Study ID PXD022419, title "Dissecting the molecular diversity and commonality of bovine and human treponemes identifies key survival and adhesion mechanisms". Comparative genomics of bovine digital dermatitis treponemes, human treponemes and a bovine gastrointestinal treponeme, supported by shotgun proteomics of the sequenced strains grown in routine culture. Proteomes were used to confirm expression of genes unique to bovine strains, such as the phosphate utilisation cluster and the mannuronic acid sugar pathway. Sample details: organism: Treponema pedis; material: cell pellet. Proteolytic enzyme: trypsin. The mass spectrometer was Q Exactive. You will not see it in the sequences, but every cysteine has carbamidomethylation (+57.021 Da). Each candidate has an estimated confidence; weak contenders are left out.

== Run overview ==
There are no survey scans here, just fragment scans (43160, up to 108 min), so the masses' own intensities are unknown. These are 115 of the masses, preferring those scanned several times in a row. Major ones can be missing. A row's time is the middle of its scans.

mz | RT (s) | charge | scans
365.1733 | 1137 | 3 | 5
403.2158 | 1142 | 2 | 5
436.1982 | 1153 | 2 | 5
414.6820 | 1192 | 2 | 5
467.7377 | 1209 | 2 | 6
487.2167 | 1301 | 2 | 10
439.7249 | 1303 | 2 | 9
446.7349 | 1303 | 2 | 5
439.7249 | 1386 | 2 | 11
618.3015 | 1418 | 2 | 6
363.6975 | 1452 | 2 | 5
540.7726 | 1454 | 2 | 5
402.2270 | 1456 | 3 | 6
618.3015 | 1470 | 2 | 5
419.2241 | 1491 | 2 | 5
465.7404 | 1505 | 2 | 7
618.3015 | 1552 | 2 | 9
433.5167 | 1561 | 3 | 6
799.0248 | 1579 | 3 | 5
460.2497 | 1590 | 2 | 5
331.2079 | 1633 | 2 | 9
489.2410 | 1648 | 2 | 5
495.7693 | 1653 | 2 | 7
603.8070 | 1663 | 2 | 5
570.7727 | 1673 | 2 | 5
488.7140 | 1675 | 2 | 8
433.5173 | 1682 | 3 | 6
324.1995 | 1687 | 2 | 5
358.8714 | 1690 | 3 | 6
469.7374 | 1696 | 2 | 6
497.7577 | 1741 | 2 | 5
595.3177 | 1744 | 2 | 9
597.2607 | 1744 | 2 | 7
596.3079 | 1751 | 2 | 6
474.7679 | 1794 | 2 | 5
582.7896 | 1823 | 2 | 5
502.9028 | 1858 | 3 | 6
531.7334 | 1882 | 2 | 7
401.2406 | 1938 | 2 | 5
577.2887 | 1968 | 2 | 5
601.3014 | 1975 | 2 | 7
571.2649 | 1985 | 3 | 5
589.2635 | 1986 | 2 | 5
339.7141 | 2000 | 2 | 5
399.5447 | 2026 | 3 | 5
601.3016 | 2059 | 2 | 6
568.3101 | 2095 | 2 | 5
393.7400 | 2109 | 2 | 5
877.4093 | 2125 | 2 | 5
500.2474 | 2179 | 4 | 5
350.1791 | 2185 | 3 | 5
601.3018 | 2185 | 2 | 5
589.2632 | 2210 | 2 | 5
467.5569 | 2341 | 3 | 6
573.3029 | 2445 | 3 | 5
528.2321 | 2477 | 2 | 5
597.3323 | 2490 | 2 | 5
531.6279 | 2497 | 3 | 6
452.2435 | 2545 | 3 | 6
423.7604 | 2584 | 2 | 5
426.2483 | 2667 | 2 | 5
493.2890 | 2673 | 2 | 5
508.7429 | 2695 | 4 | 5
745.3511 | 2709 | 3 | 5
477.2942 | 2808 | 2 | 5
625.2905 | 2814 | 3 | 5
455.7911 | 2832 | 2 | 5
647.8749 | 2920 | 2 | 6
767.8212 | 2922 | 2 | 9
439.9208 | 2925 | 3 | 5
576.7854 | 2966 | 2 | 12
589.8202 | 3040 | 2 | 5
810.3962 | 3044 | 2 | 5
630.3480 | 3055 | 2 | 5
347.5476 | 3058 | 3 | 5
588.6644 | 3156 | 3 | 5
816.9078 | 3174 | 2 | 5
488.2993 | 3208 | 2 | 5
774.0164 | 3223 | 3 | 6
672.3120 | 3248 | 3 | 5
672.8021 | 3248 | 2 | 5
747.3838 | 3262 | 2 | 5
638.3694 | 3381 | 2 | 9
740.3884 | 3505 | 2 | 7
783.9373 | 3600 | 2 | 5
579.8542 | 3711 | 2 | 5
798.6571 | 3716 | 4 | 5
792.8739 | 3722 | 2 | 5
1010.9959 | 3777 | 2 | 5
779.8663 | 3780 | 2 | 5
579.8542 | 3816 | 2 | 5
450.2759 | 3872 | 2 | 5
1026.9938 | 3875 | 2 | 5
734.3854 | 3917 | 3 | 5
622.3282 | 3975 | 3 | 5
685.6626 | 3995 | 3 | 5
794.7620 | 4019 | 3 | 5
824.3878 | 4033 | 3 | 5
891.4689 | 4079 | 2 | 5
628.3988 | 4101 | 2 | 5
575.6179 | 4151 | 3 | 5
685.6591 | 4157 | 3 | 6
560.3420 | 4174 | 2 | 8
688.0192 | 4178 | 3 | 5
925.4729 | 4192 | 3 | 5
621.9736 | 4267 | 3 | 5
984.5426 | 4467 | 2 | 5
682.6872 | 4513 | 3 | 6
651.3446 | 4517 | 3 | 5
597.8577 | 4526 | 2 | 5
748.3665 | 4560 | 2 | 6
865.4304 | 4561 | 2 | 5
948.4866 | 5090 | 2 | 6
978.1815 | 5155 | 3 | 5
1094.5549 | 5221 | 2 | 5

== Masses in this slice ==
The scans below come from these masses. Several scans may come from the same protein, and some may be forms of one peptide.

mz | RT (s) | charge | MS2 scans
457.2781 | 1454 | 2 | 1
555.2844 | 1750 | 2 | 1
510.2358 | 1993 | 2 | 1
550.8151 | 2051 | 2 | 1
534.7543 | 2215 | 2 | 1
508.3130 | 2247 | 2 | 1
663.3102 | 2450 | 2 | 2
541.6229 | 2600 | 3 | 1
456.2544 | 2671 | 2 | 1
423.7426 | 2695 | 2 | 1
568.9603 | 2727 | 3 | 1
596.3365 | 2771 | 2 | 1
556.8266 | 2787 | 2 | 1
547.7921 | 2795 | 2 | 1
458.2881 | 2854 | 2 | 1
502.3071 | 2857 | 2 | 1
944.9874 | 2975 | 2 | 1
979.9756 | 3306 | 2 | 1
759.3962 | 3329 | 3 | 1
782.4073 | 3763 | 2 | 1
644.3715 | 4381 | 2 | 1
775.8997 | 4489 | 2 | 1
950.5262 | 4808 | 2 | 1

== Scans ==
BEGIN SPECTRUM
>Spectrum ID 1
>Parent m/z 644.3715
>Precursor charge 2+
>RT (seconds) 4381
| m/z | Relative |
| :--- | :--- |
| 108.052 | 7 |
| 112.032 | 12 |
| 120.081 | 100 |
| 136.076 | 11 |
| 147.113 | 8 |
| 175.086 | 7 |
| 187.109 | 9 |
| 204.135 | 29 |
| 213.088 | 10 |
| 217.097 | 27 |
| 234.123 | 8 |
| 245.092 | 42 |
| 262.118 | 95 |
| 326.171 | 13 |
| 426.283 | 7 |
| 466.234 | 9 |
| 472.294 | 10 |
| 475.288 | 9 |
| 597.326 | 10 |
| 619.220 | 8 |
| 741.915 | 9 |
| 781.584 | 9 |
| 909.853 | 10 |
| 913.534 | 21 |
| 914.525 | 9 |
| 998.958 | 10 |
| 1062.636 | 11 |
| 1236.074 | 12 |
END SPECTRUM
Peptide call: FNLPDILSAIGK
Match confidence: 90%
Interpreted peaks:
120.081 immonium F
262.118 b2+
245.092 b2-NH3+
204.135 y2+
913.534 y9+
326.171 LPD internal
213.088 PD internal
597.326 PDILSA internal
187.109 y2-NH3+
475.288 y5+
147.113 y1+
234.123 a2+

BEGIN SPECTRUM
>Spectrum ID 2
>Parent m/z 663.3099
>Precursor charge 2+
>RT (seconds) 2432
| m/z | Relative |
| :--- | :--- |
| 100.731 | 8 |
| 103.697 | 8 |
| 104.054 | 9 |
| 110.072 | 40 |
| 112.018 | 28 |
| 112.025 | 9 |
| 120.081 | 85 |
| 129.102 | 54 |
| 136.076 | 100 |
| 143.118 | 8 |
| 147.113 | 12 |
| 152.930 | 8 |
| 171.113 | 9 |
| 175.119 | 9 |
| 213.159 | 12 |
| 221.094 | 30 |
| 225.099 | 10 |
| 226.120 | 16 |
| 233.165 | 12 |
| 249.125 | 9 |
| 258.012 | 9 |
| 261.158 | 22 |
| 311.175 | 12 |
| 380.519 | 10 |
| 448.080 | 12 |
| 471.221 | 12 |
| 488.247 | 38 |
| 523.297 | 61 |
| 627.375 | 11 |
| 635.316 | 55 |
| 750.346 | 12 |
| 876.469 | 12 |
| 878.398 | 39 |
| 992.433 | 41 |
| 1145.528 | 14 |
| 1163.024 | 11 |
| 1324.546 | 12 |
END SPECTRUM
Peptide call: YGLNGADFPESR
Match confidence: 99%
Interpreted peaks:
136.076 immonium Y
120.081 immonium F
635.316 y5+
992.433 y9+
878.398 y8+
488.247 y4+
221.094 b2+
1145.528 y11-NH3+
750.346 y6+
471.221 y4-NH3+
171.113 GL internal
175.119 y1+
143.118 GL-CO internal

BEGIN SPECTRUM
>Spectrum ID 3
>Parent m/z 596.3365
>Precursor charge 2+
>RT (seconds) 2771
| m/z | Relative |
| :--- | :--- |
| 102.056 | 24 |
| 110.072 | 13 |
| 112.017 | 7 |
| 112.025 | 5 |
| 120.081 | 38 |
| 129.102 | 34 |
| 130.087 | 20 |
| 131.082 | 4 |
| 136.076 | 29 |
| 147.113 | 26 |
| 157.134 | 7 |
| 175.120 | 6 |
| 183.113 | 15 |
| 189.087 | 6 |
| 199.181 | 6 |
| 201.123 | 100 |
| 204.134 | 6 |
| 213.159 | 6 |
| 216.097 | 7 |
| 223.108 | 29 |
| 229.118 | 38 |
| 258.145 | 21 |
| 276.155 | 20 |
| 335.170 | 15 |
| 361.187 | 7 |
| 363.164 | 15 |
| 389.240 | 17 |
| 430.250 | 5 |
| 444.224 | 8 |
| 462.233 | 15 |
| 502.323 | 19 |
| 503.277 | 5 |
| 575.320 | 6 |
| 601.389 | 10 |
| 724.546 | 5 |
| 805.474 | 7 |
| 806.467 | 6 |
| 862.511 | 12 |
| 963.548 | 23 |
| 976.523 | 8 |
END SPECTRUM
Peptide call: VETGGFVLIEK
Match confidence: 99%
Interpreted peaks:
201.123 a2+
120.081 immonium F
229.118 b2+
129.102 y1-H2O+
147.113 y1+
102.056 immonium E
963.548 y9+
258.145 y2-H2O+
276.155 y2+
130.087 y1-NH3+
502.323 y4+
389.240 y3+
363.164 TGGF internal
862.511 y8+
601.389 y5+
361.187 GGFV internal
805.474 y7+
216.097 TGG internal
213.159 VL internal

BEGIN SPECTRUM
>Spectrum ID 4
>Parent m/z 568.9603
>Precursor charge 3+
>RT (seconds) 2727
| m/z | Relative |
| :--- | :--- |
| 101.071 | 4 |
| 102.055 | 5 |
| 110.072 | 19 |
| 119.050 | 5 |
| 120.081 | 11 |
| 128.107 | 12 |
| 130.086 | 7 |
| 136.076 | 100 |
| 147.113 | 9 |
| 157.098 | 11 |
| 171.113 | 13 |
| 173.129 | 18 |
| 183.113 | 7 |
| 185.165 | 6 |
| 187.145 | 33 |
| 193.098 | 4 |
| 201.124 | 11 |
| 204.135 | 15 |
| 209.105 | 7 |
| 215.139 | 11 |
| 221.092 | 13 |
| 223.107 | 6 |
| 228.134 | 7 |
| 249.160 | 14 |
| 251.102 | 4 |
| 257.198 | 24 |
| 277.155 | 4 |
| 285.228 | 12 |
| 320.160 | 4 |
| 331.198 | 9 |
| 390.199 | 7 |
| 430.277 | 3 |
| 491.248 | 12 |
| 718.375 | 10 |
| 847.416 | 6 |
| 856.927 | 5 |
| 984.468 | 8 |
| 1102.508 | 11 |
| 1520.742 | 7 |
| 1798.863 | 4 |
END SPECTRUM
Peptide call: YGVAVIEDTAHAFPSK
Match confidence: 90%
Interpreted peaks:
136.076 immonium Y
110.072 immonium H
221.092 b2+
171.113 VA internal
1102.508 y10+
157.098 y3-H2O++
120.081 immonium F
331.198 y3+
147.113 y1+
209.105 AH internal
228.134 GVA internal
130.086 y1-NH3+
847.416 b8+
102.055 immonium E
320.160 b3+
193.098 a2+

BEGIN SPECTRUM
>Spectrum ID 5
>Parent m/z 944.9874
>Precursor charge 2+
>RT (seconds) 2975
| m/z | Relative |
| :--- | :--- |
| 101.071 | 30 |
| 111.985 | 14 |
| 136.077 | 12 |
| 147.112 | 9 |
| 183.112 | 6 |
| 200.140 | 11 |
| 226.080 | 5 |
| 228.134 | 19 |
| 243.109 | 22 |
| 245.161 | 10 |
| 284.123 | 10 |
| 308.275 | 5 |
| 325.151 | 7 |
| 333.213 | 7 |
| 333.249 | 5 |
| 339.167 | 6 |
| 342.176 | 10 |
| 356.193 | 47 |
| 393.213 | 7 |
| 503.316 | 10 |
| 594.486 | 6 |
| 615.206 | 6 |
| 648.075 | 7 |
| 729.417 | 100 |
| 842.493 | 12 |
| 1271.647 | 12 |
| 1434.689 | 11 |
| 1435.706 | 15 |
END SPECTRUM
Peptide call: INQVYNADELPEGLSVK
Match confidence: 99%
Interpreted peaks:
729.417 y7+
356.193 b3+
101.071 immonium Q
243.109 NQ internal
228.134 b2+
1271.647 y12+
842.493 y8+
136.077 immonium Y
200.140 a2+
1434.689 y13+
284.123 PEG internal
342.176 NQV internal
503.316 y5+
147.112 y1+
333.213 y3+
339.167 b3-NH3+

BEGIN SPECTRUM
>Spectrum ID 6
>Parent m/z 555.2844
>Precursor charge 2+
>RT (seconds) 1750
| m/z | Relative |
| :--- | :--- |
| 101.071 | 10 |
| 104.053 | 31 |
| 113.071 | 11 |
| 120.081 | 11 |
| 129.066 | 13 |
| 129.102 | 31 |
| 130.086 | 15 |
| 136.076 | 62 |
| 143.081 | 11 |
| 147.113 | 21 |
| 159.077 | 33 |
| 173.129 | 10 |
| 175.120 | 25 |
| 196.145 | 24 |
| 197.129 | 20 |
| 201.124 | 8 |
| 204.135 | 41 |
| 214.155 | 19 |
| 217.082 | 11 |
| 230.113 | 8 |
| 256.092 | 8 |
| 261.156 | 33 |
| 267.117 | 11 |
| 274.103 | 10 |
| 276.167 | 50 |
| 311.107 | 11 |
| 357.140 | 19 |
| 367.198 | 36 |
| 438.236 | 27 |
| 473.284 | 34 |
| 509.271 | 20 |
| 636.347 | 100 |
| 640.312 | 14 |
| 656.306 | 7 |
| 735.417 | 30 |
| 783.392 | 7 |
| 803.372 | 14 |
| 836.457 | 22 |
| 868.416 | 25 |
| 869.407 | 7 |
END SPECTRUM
Peptide call: TGDTVYGQIR
Match confidence: 99%
Interpreted peaks:
636.347 y5+
136.076 immonium Y
473.284 y4+
159.077 b2+
735.417 y6+
175.120 y1+
836.457 y7+
357.140 b4-H2O+
274.103 b3+
101.071 immonium Q
256.092 b3-H2O+
Probably co-isolated: ASM(+15.99)YMAAYGK (2+), giving y1+ 147.113, y2+ 204.135, y3+ 367.198, y4+ 438.236, y5+ 509.271, y6+ 640.312, y7+ 803.372

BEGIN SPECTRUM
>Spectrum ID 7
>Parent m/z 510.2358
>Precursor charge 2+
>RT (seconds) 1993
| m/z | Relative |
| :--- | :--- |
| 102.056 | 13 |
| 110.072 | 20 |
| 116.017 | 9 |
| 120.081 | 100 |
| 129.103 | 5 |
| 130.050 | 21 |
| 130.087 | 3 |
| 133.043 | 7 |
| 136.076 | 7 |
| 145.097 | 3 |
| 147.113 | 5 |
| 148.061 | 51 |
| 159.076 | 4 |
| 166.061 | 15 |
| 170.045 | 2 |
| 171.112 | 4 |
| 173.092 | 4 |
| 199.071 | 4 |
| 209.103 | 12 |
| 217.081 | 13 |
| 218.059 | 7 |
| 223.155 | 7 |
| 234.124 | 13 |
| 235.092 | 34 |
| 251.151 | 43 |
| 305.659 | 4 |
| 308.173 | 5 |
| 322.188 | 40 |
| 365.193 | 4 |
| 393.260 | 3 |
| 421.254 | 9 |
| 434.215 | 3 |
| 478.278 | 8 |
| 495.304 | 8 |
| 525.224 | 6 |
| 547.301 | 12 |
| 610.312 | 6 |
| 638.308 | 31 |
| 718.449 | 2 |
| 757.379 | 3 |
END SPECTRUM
Peptide call: IHAVGCFSE
Match confidence: 99%
Interpreted peaks:
120.081 immonium F
148.061 y1+
251.151 b2+
322.188 b3+
235.092 y2+
638.308 b6+
130.050 y1-H2O+
110.072 immonium H
217.081 y2-H2O+
102.056 immonium E
209.103 HA internal
421.254 b4+
478.278 b5+
133.043 immonium C(cam)
223.155 a2+
218.059 GC internal
610.312 a6+
308.173 HAV internal
171.112 AV internal
365.193 HAVG internal
393.260 a4+

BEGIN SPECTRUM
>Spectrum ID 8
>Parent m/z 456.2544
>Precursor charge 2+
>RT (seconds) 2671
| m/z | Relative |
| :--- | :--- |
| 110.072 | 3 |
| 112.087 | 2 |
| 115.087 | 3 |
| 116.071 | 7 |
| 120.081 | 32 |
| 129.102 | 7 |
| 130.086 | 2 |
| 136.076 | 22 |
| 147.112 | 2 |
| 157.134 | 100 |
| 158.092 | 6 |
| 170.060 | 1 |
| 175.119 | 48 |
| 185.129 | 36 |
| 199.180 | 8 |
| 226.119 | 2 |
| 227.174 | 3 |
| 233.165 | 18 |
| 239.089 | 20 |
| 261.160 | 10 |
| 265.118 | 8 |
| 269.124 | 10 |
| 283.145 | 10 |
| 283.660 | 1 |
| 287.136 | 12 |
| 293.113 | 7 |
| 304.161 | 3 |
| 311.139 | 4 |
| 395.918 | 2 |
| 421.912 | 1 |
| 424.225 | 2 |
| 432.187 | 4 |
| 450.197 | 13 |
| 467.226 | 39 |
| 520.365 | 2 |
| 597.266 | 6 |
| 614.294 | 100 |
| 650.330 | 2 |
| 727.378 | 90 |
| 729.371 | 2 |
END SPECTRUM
Peptide call: ALLFYER
Match confidence: 90%
Interpreted peaks:
614.294 y4+
157.134 a2+
727.378 y5+
175.119 y1+
467.226 y3+
185.129 b2+
120.081 immonium F
136.076 immonium Y
233.165 LF-CO internal
450.197 y3-NH3+
287.136 y2-NH3+
283.145 FY-CO internal
261.160 LF internal
199.180 LL-CO internal
265.118 YE-CO internal
293.113 YE internal
597.266 y4-NH3+
158.092 y1-NH3+
311.139 FY internal
304.161 y2+
227.174 LL internal
112.087 immonium R-NH3
424.225 LFY internal

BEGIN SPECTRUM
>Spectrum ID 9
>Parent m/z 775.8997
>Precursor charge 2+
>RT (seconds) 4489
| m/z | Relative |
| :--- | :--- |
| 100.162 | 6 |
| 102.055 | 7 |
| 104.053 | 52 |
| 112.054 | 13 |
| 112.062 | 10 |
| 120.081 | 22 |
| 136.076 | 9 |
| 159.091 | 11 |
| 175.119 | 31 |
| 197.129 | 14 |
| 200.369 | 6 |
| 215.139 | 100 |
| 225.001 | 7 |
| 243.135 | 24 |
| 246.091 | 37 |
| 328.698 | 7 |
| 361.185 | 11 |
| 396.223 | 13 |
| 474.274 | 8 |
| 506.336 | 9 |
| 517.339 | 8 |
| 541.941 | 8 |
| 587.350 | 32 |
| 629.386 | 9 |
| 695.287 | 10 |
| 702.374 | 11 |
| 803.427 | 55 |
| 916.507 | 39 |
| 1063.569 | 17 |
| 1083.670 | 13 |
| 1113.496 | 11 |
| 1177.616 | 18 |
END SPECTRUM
Peptide call: EIMNFLTDIIGER
Match confidence: 99%
Interpreted peaks:
215.139 a2+
803.427 y7+
104.053 immonium M
916.507 y8+
246.091 MN internal
587.350 y5+
175.119 y1+
243.135 b2+
120.081 immonium F
1177.616 y10+
1063.569 y9+
702.374 y6+
361.185 y3+
474.274 y4+
102.055 a1+

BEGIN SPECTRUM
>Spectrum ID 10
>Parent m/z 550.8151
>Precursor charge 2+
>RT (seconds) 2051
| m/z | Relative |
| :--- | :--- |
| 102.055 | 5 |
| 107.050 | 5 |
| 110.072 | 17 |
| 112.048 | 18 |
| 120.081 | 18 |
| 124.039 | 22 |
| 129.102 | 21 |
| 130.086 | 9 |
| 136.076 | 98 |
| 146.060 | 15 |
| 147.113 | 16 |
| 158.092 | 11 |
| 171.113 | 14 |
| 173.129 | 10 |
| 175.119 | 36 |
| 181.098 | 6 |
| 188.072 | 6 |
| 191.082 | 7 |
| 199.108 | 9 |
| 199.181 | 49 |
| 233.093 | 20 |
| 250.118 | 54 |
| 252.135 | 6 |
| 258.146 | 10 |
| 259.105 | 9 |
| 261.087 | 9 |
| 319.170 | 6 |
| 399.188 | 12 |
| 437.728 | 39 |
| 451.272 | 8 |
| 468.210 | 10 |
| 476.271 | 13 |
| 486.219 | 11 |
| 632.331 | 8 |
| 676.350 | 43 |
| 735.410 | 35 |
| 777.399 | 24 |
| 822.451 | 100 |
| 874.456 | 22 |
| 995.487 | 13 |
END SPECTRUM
Peptide call: ILPTAESIEK
Match confidence: 99%
Interpreted peaks:
199.181 a2+
676.350 y6+
437.728 y8++
777.399 y7+
874.456 y8+
129.102 y1-H2O+
147.113 y1+
476.271 y4+
399.188 PTAE internal
486.219 PTAES internal
258.146 y2-H2O+
130.086 y1-NH3+
102.055 immonium E

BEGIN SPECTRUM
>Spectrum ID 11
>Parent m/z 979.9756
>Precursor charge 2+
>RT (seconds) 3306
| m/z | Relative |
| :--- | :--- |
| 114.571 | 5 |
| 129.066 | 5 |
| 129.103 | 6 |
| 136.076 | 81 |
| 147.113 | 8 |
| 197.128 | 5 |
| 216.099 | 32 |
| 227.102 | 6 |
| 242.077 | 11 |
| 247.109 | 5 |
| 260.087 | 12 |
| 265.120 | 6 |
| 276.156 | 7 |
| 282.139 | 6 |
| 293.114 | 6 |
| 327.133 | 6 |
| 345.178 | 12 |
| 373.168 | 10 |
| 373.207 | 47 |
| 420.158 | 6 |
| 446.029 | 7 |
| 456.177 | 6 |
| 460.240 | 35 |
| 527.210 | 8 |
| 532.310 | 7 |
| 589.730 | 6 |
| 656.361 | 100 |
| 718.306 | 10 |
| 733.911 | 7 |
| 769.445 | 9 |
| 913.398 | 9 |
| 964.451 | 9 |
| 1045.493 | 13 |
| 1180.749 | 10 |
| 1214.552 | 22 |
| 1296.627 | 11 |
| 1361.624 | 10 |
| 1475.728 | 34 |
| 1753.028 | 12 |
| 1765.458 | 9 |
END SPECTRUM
Peptide call: TNYDGLAYYEIPVSPEK
Match confidence: 90%
Interpreted peaks:
656.361 y6+
136.076 immonium Y
373.207 y3+
460.240 y4+
216.099 b2+
718.306 b7-NH3+
769.445 y7+
147.113 y1+
527.210 AYYE internal
276.156 y2+
129.103 y1-H2O+
265.120 YE-CO internal
227.102 PE internal
293.114 YE internal
327.133 YY internal
456.177 YYE internal
197.128 PV internal

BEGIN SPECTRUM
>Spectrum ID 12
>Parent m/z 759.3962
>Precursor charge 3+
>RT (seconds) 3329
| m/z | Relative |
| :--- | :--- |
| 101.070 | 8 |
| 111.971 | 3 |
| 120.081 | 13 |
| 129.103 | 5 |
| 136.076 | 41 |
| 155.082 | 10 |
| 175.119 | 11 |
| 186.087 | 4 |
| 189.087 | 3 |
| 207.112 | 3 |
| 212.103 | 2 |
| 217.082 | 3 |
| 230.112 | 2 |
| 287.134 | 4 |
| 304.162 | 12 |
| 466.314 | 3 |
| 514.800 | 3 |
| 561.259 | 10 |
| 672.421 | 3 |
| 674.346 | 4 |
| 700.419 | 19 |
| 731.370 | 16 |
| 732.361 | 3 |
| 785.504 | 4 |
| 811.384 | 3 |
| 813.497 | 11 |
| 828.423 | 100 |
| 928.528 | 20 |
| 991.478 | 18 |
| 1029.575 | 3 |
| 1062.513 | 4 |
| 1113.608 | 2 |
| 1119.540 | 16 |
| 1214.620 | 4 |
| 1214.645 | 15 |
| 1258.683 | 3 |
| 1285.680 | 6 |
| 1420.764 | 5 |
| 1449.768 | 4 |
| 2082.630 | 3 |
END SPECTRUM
Peptide call: RPIVSFIDTQGAYPGLGAEER
Match confidence: 99%
Interpreted peaks:
828.423 y8+
136.076 immonium Y
928.528 b8+
700.419 b6+
991.478 y9+
1119.540 y11+
731.370 y7+
1214.645 b11+
120.081 immonium F
304.162 y2+
813.497 b7+
175.119 y1+
561.259 y5+
155.082 PG internal
101.070 immonium Q
1285.680 b12+
674.346 y6+
1062.513 y10+
186.087 QG internal
785.504 a7+
287.134 y2-NH3+
672.421 a6+
189.087 DT-CO internal
1029.575 b9+
217.082 DT internal
466.314 b4+
811.384 y8-NH3+
230.112 TQ internal
212.103 TQ-H2O internal

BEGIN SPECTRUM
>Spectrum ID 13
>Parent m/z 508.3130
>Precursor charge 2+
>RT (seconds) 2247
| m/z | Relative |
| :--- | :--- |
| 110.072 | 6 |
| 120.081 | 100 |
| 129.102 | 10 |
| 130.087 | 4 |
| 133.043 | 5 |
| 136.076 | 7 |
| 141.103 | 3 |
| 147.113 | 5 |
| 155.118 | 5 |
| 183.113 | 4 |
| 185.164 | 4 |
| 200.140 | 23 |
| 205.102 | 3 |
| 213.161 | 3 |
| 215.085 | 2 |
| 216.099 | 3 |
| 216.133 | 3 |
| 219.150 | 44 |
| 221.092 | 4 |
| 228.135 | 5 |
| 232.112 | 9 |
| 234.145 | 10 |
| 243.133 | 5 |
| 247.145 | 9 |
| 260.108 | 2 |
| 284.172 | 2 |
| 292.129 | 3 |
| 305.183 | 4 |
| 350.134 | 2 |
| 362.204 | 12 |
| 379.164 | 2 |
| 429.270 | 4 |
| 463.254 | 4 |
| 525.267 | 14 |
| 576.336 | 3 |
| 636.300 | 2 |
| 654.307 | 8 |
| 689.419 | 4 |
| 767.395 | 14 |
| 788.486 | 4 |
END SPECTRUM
Peptide call: NIVLLTNTK
Match confidence: 99%
Interpreted peaks:
200.140 a2+
362.204 y3+
129.102 y1-H2O+
228.135 b2+
147.113 y1+
463.254 y4+
689.419 y6+
788.486 y7+
130.087 y1-NH3+
576.336 y5+

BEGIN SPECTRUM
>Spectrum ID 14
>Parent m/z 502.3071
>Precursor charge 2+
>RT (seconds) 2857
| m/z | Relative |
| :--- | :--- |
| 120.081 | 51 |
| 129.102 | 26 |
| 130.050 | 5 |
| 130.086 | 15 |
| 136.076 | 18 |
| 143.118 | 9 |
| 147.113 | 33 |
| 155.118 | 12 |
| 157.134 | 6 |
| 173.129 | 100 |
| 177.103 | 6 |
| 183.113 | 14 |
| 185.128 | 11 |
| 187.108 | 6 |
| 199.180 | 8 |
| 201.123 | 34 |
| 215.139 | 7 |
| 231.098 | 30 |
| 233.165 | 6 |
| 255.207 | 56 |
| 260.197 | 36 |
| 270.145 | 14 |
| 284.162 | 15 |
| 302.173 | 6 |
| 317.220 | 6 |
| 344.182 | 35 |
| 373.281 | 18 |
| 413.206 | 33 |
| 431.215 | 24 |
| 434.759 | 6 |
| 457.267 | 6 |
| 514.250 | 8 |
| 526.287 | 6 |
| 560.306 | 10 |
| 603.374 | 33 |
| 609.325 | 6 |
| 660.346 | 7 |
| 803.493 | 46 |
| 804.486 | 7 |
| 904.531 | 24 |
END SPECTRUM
Peptide call: VTSITELLK
Match confidence: 99%
Interpreted peaks:
173.129 a2+
803.493 y7+
260.197 y2+
344.182 ITE internal
201.123 b2+
147.113 y1+
603.374 y5+
231.098 TE internal
129.102 y1-H2O+
904.531 y8+
431.215 SITE internal
373.281 y3+
130.086 y1-NH3+
284.162 TSI-H2O internal
270.145 b3-H2O+
183.113 b2-H2O+
215.139 IT internal
302.173 TSI internal
457.267 ITEL internal

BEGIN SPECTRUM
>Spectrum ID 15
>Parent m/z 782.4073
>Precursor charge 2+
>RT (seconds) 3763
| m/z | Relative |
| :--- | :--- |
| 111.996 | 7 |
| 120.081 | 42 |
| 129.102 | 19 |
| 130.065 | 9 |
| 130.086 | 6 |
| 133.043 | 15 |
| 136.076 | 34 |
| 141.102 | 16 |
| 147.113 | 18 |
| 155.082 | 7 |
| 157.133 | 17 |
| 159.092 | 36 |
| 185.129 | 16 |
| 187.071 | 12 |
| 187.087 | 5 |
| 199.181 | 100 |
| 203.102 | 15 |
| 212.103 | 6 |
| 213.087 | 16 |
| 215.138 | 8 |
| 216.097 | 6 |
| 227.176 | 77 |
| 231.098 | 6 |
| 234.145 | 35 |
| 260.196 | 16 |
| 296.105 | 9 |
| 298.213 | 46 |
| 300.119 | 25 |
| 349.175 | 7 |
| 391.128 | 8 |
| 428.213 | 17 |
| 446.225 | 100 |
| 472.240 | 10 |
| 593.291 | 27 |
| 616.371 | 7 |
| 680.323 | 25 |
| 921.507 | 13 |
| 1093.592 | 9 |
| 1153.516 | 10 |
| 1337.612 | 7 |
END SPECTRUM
Peptide call: IIALTDAWSFPDSK
Match confidence: 99%
Interpreted peaks:
446.225 y4+
199.181 a2+
227.176 b2+
298.213 b3+
120.081 immonium F
159.092 immonium W
234.145 y2+
593.291 y5+
300.119 PDS internal
680.323 y6+
129.102 y1-H2O+
147.113 y1+
428.213 y4-H2O+
157.133 IA-CO internal
185.129 IA internal
213.087 PD internal
187.071 DA internal
1153.516 y10+
215.138 LT internal
349.175 y3+
130.086 y1-NH3+

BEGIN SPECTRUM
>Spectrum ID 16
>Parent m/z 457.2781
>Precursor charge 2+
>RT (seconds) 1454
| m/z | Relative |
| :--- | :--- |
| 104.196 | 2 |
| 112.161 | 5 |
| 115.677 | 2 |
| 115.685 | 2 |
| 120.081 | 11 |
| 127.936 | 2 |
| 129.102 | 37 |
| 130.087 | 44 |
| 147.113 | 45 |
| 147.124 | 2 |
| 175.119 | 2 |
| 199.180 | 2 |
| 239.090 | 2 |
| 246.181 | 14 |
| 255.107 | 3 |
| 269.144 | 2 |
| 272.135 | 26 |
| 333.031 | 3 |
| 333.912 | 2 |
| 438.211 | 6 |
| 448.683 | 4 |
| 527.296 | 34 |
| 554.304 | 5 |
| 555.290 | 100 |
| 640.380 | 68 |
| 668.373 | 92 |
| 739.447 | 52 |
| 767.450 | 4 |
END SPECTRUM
Peptide call: RDPSVLVK
Match confidence: 70%
Other contenders: anything else (30%)
Interpreted peaks:
555.290 b5+
668.373 b6+
640.380 a6+
147.113 y1+
130.087 y1-NH3+
129.102 y1-H2O+
527.296 a5+
272.135 b2+
246.181 y2+
438.211 b4-H2O+
255.107 b2-NH3+
269.144 b5-H2O++

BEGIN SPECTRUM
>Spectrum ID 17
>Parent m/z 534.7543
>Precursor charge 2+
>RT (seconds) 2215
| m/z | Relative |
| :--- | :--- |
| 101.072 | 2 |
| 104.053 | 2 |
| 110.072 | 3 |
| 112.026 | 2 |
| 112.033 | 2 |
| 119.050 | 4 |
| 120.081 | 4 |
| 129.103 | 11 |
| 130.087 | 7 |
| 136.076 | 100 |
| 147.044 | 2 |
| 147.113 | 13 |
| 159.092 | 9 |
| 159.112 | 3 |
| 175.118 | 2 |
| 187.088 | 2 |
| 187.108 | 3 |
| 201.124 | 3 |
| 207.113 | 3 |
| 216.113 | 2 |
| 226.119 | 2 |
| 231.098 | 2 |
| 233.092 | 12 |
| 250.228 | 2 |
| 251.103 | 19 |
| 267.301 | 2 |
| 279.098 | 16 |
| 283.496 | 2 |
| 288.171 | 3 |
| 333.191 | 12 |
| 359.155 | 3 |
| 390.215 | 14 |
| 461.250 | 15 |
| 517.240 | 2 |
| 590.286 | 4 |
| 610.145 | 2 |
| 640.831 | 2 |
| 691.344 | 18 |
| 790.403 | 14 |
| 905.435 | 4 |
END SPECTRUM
Peptide call: YDVTEAGWK
Match confidence: 99%
Interpreted peaks:
136.076 immonium Y
251.103 a2+
691.344 y6+
279.098 b2+
461.250 y4+
390.215 y3+
790.403 y7+
147.113 y1+
333.191 y2+
129.103 y1-H2O+
159.092 immonium W
130.087 y1-NH3+
590.286 y5+
905.435 y8+
201.124 VT internal
359.155 TEAG internal
231.098 TE internal

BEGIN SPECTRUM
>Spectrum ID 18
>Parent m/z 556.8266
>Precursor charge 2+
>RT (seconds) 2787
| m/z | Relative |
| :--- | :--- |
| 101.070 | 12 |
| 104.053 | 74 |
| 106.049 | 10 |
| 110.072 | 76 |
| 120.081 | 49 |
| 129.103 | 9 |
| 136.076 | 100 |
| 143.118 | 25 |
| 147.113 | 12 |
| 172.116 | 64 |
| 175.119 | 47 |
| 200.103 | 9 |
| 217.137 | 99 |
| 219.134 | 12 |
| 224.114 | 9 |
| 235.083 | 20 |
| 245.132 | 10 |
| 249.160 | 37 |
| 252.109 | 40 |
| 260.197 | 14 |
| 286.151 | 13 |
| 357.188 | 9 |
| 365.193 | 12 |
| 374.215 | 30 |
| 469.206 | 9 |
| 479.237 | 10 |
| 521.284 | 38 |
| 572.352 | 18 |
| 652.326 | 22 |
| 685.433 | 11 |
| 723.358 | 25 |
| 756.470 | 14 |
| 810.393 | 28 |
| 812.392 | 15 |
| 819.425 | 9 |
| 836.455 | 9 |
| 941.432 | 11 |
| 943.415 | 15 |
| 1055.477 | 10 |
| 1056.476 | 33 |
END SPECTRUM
Peptide call: GIGEAIAVNLR
Match confidence: 90%
Interpreted peaks:
175.119 y1+
143.118 a2+
572.352 y5+
756.470 y7+
685.433 y6+
Probably co-isolated: MIINHNMSAMFAQR (3+), giving b2+ 245.132, y3+ 374.215, y4+ 521.284, y5+ 652.326, b6+ 723.358, y7+ 810.393, b8+ 941.432, y9+ 1055.477

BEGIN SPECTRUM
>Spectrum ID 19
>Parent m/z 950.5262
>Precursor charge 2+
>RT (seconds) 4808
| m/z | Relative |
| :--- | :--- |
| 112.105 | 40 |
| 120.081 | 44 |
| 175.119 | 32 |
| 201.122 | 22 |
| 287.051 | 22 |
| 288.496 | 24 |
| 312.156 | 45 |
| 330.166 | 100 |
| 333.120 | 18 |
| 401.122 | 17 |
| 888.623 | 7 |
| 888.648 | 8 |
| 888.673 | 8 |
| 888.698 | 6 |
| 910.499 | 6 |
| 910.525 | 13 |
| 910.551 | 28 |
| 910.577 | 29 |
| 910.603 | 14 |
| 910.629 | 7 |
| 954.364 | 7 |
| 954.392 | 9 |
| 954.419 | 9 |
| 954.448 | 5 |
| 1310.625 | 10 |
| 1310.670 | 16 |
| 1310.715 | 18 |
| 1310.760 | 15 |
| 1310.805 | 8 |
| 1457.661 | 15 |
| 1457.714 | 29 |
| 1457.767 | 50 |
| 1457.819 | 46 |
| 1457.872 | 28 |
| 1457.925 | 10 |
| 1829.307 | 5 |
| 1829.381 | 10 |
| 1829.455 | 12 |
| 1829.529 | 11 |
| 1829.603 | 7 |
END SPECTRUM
Peptide call: ITDIFGDEVPILIGLER
Match confidence: 90%
Interpreted peaks:
330.166 b3+
1457.819 y13+
312.156 b3-H2O+
120.081 immonium F
175.119 y1+
910.577 y8+
1310.715 y12+

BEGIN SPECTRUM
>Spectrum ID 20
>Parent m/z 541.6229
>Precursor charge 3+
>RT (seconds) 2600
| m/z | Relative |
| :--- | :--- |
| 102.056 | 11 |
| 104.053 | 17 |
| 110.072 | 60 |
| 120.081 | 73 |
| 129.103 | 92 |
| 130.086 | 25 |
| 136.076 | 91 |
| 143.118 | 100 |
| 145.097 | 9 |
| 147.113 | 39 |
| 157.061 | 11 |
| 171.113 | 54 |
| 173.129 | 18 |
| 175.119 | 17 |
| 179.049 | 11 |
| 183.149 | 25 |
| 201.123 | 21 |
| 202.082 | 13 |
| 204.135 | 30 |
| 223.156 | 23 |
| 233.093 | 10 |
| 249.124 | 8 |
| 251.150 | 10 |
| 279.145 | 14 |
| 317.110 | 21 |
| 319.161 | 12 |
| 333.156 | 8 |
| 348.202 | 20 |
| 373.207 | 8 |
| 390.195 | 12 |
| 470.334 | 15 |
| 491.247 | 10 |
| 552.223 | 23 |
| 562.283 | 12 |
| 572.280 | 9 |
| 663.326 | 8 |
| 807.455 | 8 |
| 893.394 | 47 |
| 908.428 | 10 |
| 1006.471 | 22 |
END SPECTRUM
Peptide call: AVVPIHIAGNVCNMK
Match confidence: 90%
Interpreted peaks:
143.118 a2+
129.103 y1-H2O+
110.072 immonium H
171.113 b2+
893.394 y8+
147.113 y1+
130.086 y1-NH3+
552.223 y4+
1006.471 y9+
348.202 PIH internal
104.053 immonium M
572.280 y10++

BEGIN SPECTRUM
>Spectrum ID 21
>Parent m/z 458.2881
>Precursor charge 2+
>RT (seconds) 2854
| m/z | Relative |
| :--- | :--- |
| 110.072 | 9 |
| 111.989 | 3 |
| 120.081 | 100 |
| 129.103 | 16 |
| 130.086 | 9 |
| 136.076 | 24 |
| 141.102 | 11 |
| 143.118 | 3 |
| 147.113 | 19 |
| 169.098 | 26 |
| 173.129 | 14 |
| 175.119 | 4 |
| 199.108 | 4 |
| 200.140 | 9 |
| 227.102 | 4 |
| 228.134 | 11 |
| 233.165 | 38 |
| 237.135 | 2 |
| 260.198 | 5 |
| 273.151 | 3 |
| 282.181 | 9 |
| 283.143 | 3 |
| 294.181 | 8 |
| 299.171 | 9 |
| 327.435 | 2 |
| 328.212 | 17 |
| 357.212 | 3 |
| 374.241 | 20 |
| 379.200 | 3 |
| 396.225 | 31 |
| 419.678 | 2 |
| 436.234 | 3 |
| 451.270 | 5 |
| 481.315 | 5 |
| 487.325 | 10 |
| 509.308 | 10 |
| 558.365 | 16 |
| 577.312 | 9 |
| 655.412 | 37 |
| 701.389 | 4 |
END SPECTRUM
Peptide call: LFPAINIK
Match confidence: 50%
Other contenders: IFPAINIK (50%)
These differ only by I and L, which have the same mass.
Interpreted peaks, taking the likeliest candidate:
120.081 immonium F
233.165 a2+
655.412 y6+
396.225 PAIN internal
169.098 PA internal
374.241 y3+
147.113 y1+
328.212 y6++
558.365 y5+
129.103 y1-H2O+
141.102 PA-CO internal
228.134 IN internal
487.325 y4+
509.308 PAINI internal
299.171 AIN internal
130.086 y1-NH3+
282.181 PAI internal
200.140 IN-CO internal
260.198 y2+
357.212 y3-NH3+

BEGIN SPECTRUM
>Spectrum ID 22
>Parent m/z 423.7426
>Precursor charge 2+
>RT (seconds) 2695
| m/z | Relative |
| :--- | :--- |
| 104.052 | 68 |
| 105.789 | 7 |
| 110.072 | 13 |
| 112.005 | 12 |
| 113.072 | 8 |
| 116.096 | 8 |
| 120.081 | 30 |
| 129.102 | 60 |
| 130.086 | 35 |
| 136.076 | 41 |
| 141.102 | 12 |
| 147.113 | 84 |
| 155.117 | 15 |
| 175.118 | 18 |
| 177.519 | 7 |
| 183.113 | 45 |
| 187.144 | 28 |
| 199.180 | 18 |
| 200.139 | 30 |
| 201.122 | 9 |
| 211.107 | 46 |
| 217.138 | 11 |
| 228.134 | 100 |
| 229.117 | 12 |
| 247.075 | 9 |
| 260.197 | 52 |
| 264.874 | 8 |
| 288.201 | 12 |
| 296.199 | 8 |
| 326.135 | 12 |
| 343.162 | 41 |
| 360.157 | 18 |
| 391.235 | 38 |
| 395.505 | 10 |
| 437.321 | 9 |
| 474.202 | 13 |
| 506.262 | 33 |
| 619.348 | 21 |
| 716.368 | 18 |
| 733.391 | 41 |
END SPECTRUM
Peptide call: LNLDMLK
Match confidence: 99%
Interpreted peaks:
228.134 b2+
147.113 y1+
104.052 immonium M
129.102 y1-H2O+
260.197 y2+
211.107 b2-NH3+
733.391 y6+
343.162 NLD internal
391.235 y3+
130.086 y1-NH3+
506.262 y4+
200.139 a2+
619.348 y5+
360.157 LDM internal
716.368 y6-NH3+
474.202 NLDM internal
229.117 LD internal
247.075 DM internal
201.122 LD-CO internal

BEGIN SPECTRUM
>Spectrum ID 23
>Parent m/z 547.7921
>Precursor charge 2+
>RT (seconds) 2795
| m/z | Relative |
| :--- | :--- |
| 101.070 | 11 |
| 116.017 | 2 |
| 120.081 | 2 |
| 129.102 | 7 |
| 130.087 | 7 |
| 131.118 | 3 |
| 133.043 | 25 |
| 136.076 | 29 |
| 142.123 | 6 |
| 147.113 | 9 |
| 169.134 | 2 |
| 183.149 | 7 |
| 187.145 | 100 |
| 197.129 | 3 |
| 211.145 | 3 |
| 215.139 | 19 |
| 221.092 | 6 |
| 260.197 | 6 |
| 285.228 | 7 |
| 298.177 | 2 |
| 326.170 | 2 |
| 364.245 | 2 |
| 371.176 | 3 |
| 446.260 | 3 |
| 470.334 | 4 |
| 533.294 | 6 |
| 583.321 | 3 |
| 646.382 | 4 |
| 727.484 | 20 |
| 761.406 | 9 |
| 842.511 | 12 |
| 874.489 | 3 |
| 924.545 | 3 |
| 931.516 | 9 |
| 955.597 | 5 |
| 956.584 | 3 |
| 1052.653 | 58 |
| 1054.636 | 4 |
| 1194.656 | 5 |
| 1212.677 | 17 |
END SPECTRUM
Peptide call: YGLDISGELK
Match confidence: 99%
Interpreted peaks:
136.076 immonium Y
147.113 y1+
761.406 y7+
931.516 y9+
129.102 y1-H2O+
130.087 y1-NH3+
260.197 y2+
533.294 y5+
221.092 b2+
646.382 y6+
874.489 y8+
446.260 y4+
Probably co-isolated: TITLCPIDTRPIIK (3+), giving b2+ 215.139, y4+ 470.334, y6+ 727.484, y7+ 842.511, y8+ 955.597, y9+ 1052.653, y10+ 1212.677

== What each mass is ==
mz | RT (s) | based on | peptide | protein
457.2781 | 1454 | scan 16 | RDPSVLVK (uncertain) | accA, if the peptide is right
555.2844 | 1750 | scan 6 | TGDTVYGQIR | rho
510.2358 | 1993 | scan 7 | IHAVGCFSE | accA
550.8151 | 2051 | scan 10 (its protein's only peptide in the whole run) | ILPTAESIEK | Precorrin-6X reductase (S5ZZG7) (rests on one peptide)
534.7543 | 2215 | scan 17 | YDVTEAGWK | Exopolysaccharide biosynthesis protein (S6A8C9)
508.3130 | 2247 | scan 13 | NIVLLTNTK | Putative RND superfamilyresistance-nodulation-cell division antibiotic:proton (H+) (S6A2A8)
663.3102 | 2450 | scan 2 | YGLNGADFPESR | Exopolysaccharide biosynthesis protein (S6A8C9)
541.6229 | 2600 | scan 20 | AVVPIHIAGNVCNMK | Exopolysaccharide biosynthesis protein (S6A8C9)
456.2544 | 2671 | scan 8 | ALLFYER | Exopolysaccharide biosynthesis protein (S6A8C9)
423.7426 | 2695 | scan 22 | LNLDMLK | Exopolysaccharide biosynthesis protein (S6A8C9)
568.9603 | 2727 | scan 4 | YGVAVIEDTAHAFPSK | Exopolysaccharide biosynthesis protein (S6A8C9)
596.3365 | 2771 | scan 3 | VETGGFVLIEK | Putative RND superfamilyresistance-nodulation-cell division antibiotic:proton (H+) (S6A2A8)
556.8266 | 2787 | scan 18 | GIGEAIAVNLR | accA
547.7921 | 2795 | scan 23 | YGLDISGELK | accA
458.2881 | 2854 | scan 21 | LFPAINIK (I or L uncertain) | rho
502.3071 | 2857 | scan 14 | VTSITELLK | Putative RND superfamilyresistance-nodulation-cell division antibiotic:proton (H+) (S6A2A8)
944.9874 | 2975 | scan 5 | INQVYNADELPEGLSVK | Putative RND superfamilyresistance-nodulation-cell division antibiotic:proton (H+) (S6A2A8)
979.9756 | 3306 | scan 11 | TNYDGLAYYEIPVSPEK | Putative RND superfamilyresistance-nodulation-cell division antibiotic:proton (H+) (S6A2A8)
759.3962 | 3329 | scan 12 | RPIVSFIDTQGAYPGLGAEER | accA
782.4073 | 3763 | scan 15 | IIALTDAWSFPDSK | Putative RND superfamilyresistance-nodulation-cell division antibiotic:proton (H+) (S6A2A8)
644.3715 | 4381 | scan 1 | FNLPDILSAIGK | Exopolysaccharide biosynthesis protein (S6A8C9)
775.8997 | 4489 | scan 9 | EIMNFLTDIIGER | Putative RND superfamilyresistance-nodulation-cell division antibiotic:proton (H+) (S6A2A8)
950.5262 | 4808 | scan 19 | ITDIFGDEVPILIGLER | Putative RND superfamilyresistance-nodulation-cell division antibiotic:proton (H+) (S6A2A8)

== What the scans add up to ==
- Scans 1, 2, 4, 8, 17, 20 and 22: 7 peptides of Exopolysaccharide biosynthesis protein (TPE_1113, S6A8C9, Treponema pedis). These scans cover residues 131-145, 154-169, 236-256, 262-268, 304-310 and 344-355 of its 391 residues.
- Scans 3, 5, 9, 11, 13, 14, 15 and 19: 8 peptides of Putative RND superfamilyresistance-nodulation-cell division antibiotic:proton (H+) (TPE_2751, S6A2A8, Treponema pedis). These scans cover residues 71-87, 116-124, 200-213, 519-527, 529-545, 605-617, 635-651 and 723-733 of its 908 residues.
- Scans 6 and 21: 2 peptides of Transcription termination factor Rho (rho, A0A0B7H1W5, Treponema phagedenis). These scans cover residues 201-210 and 459-466 of its 527 residues.
- Scans 7, 12, 18 and 23: 4 peptides of Acetyl-coenzyme A carboxylase carboxyl transferase subunit alpha (accA, S6A148, Treponema pedis). These scans cover residues 25-34, 144-175 and 302-310 of its 310 residues. Scan 16 may belong here too.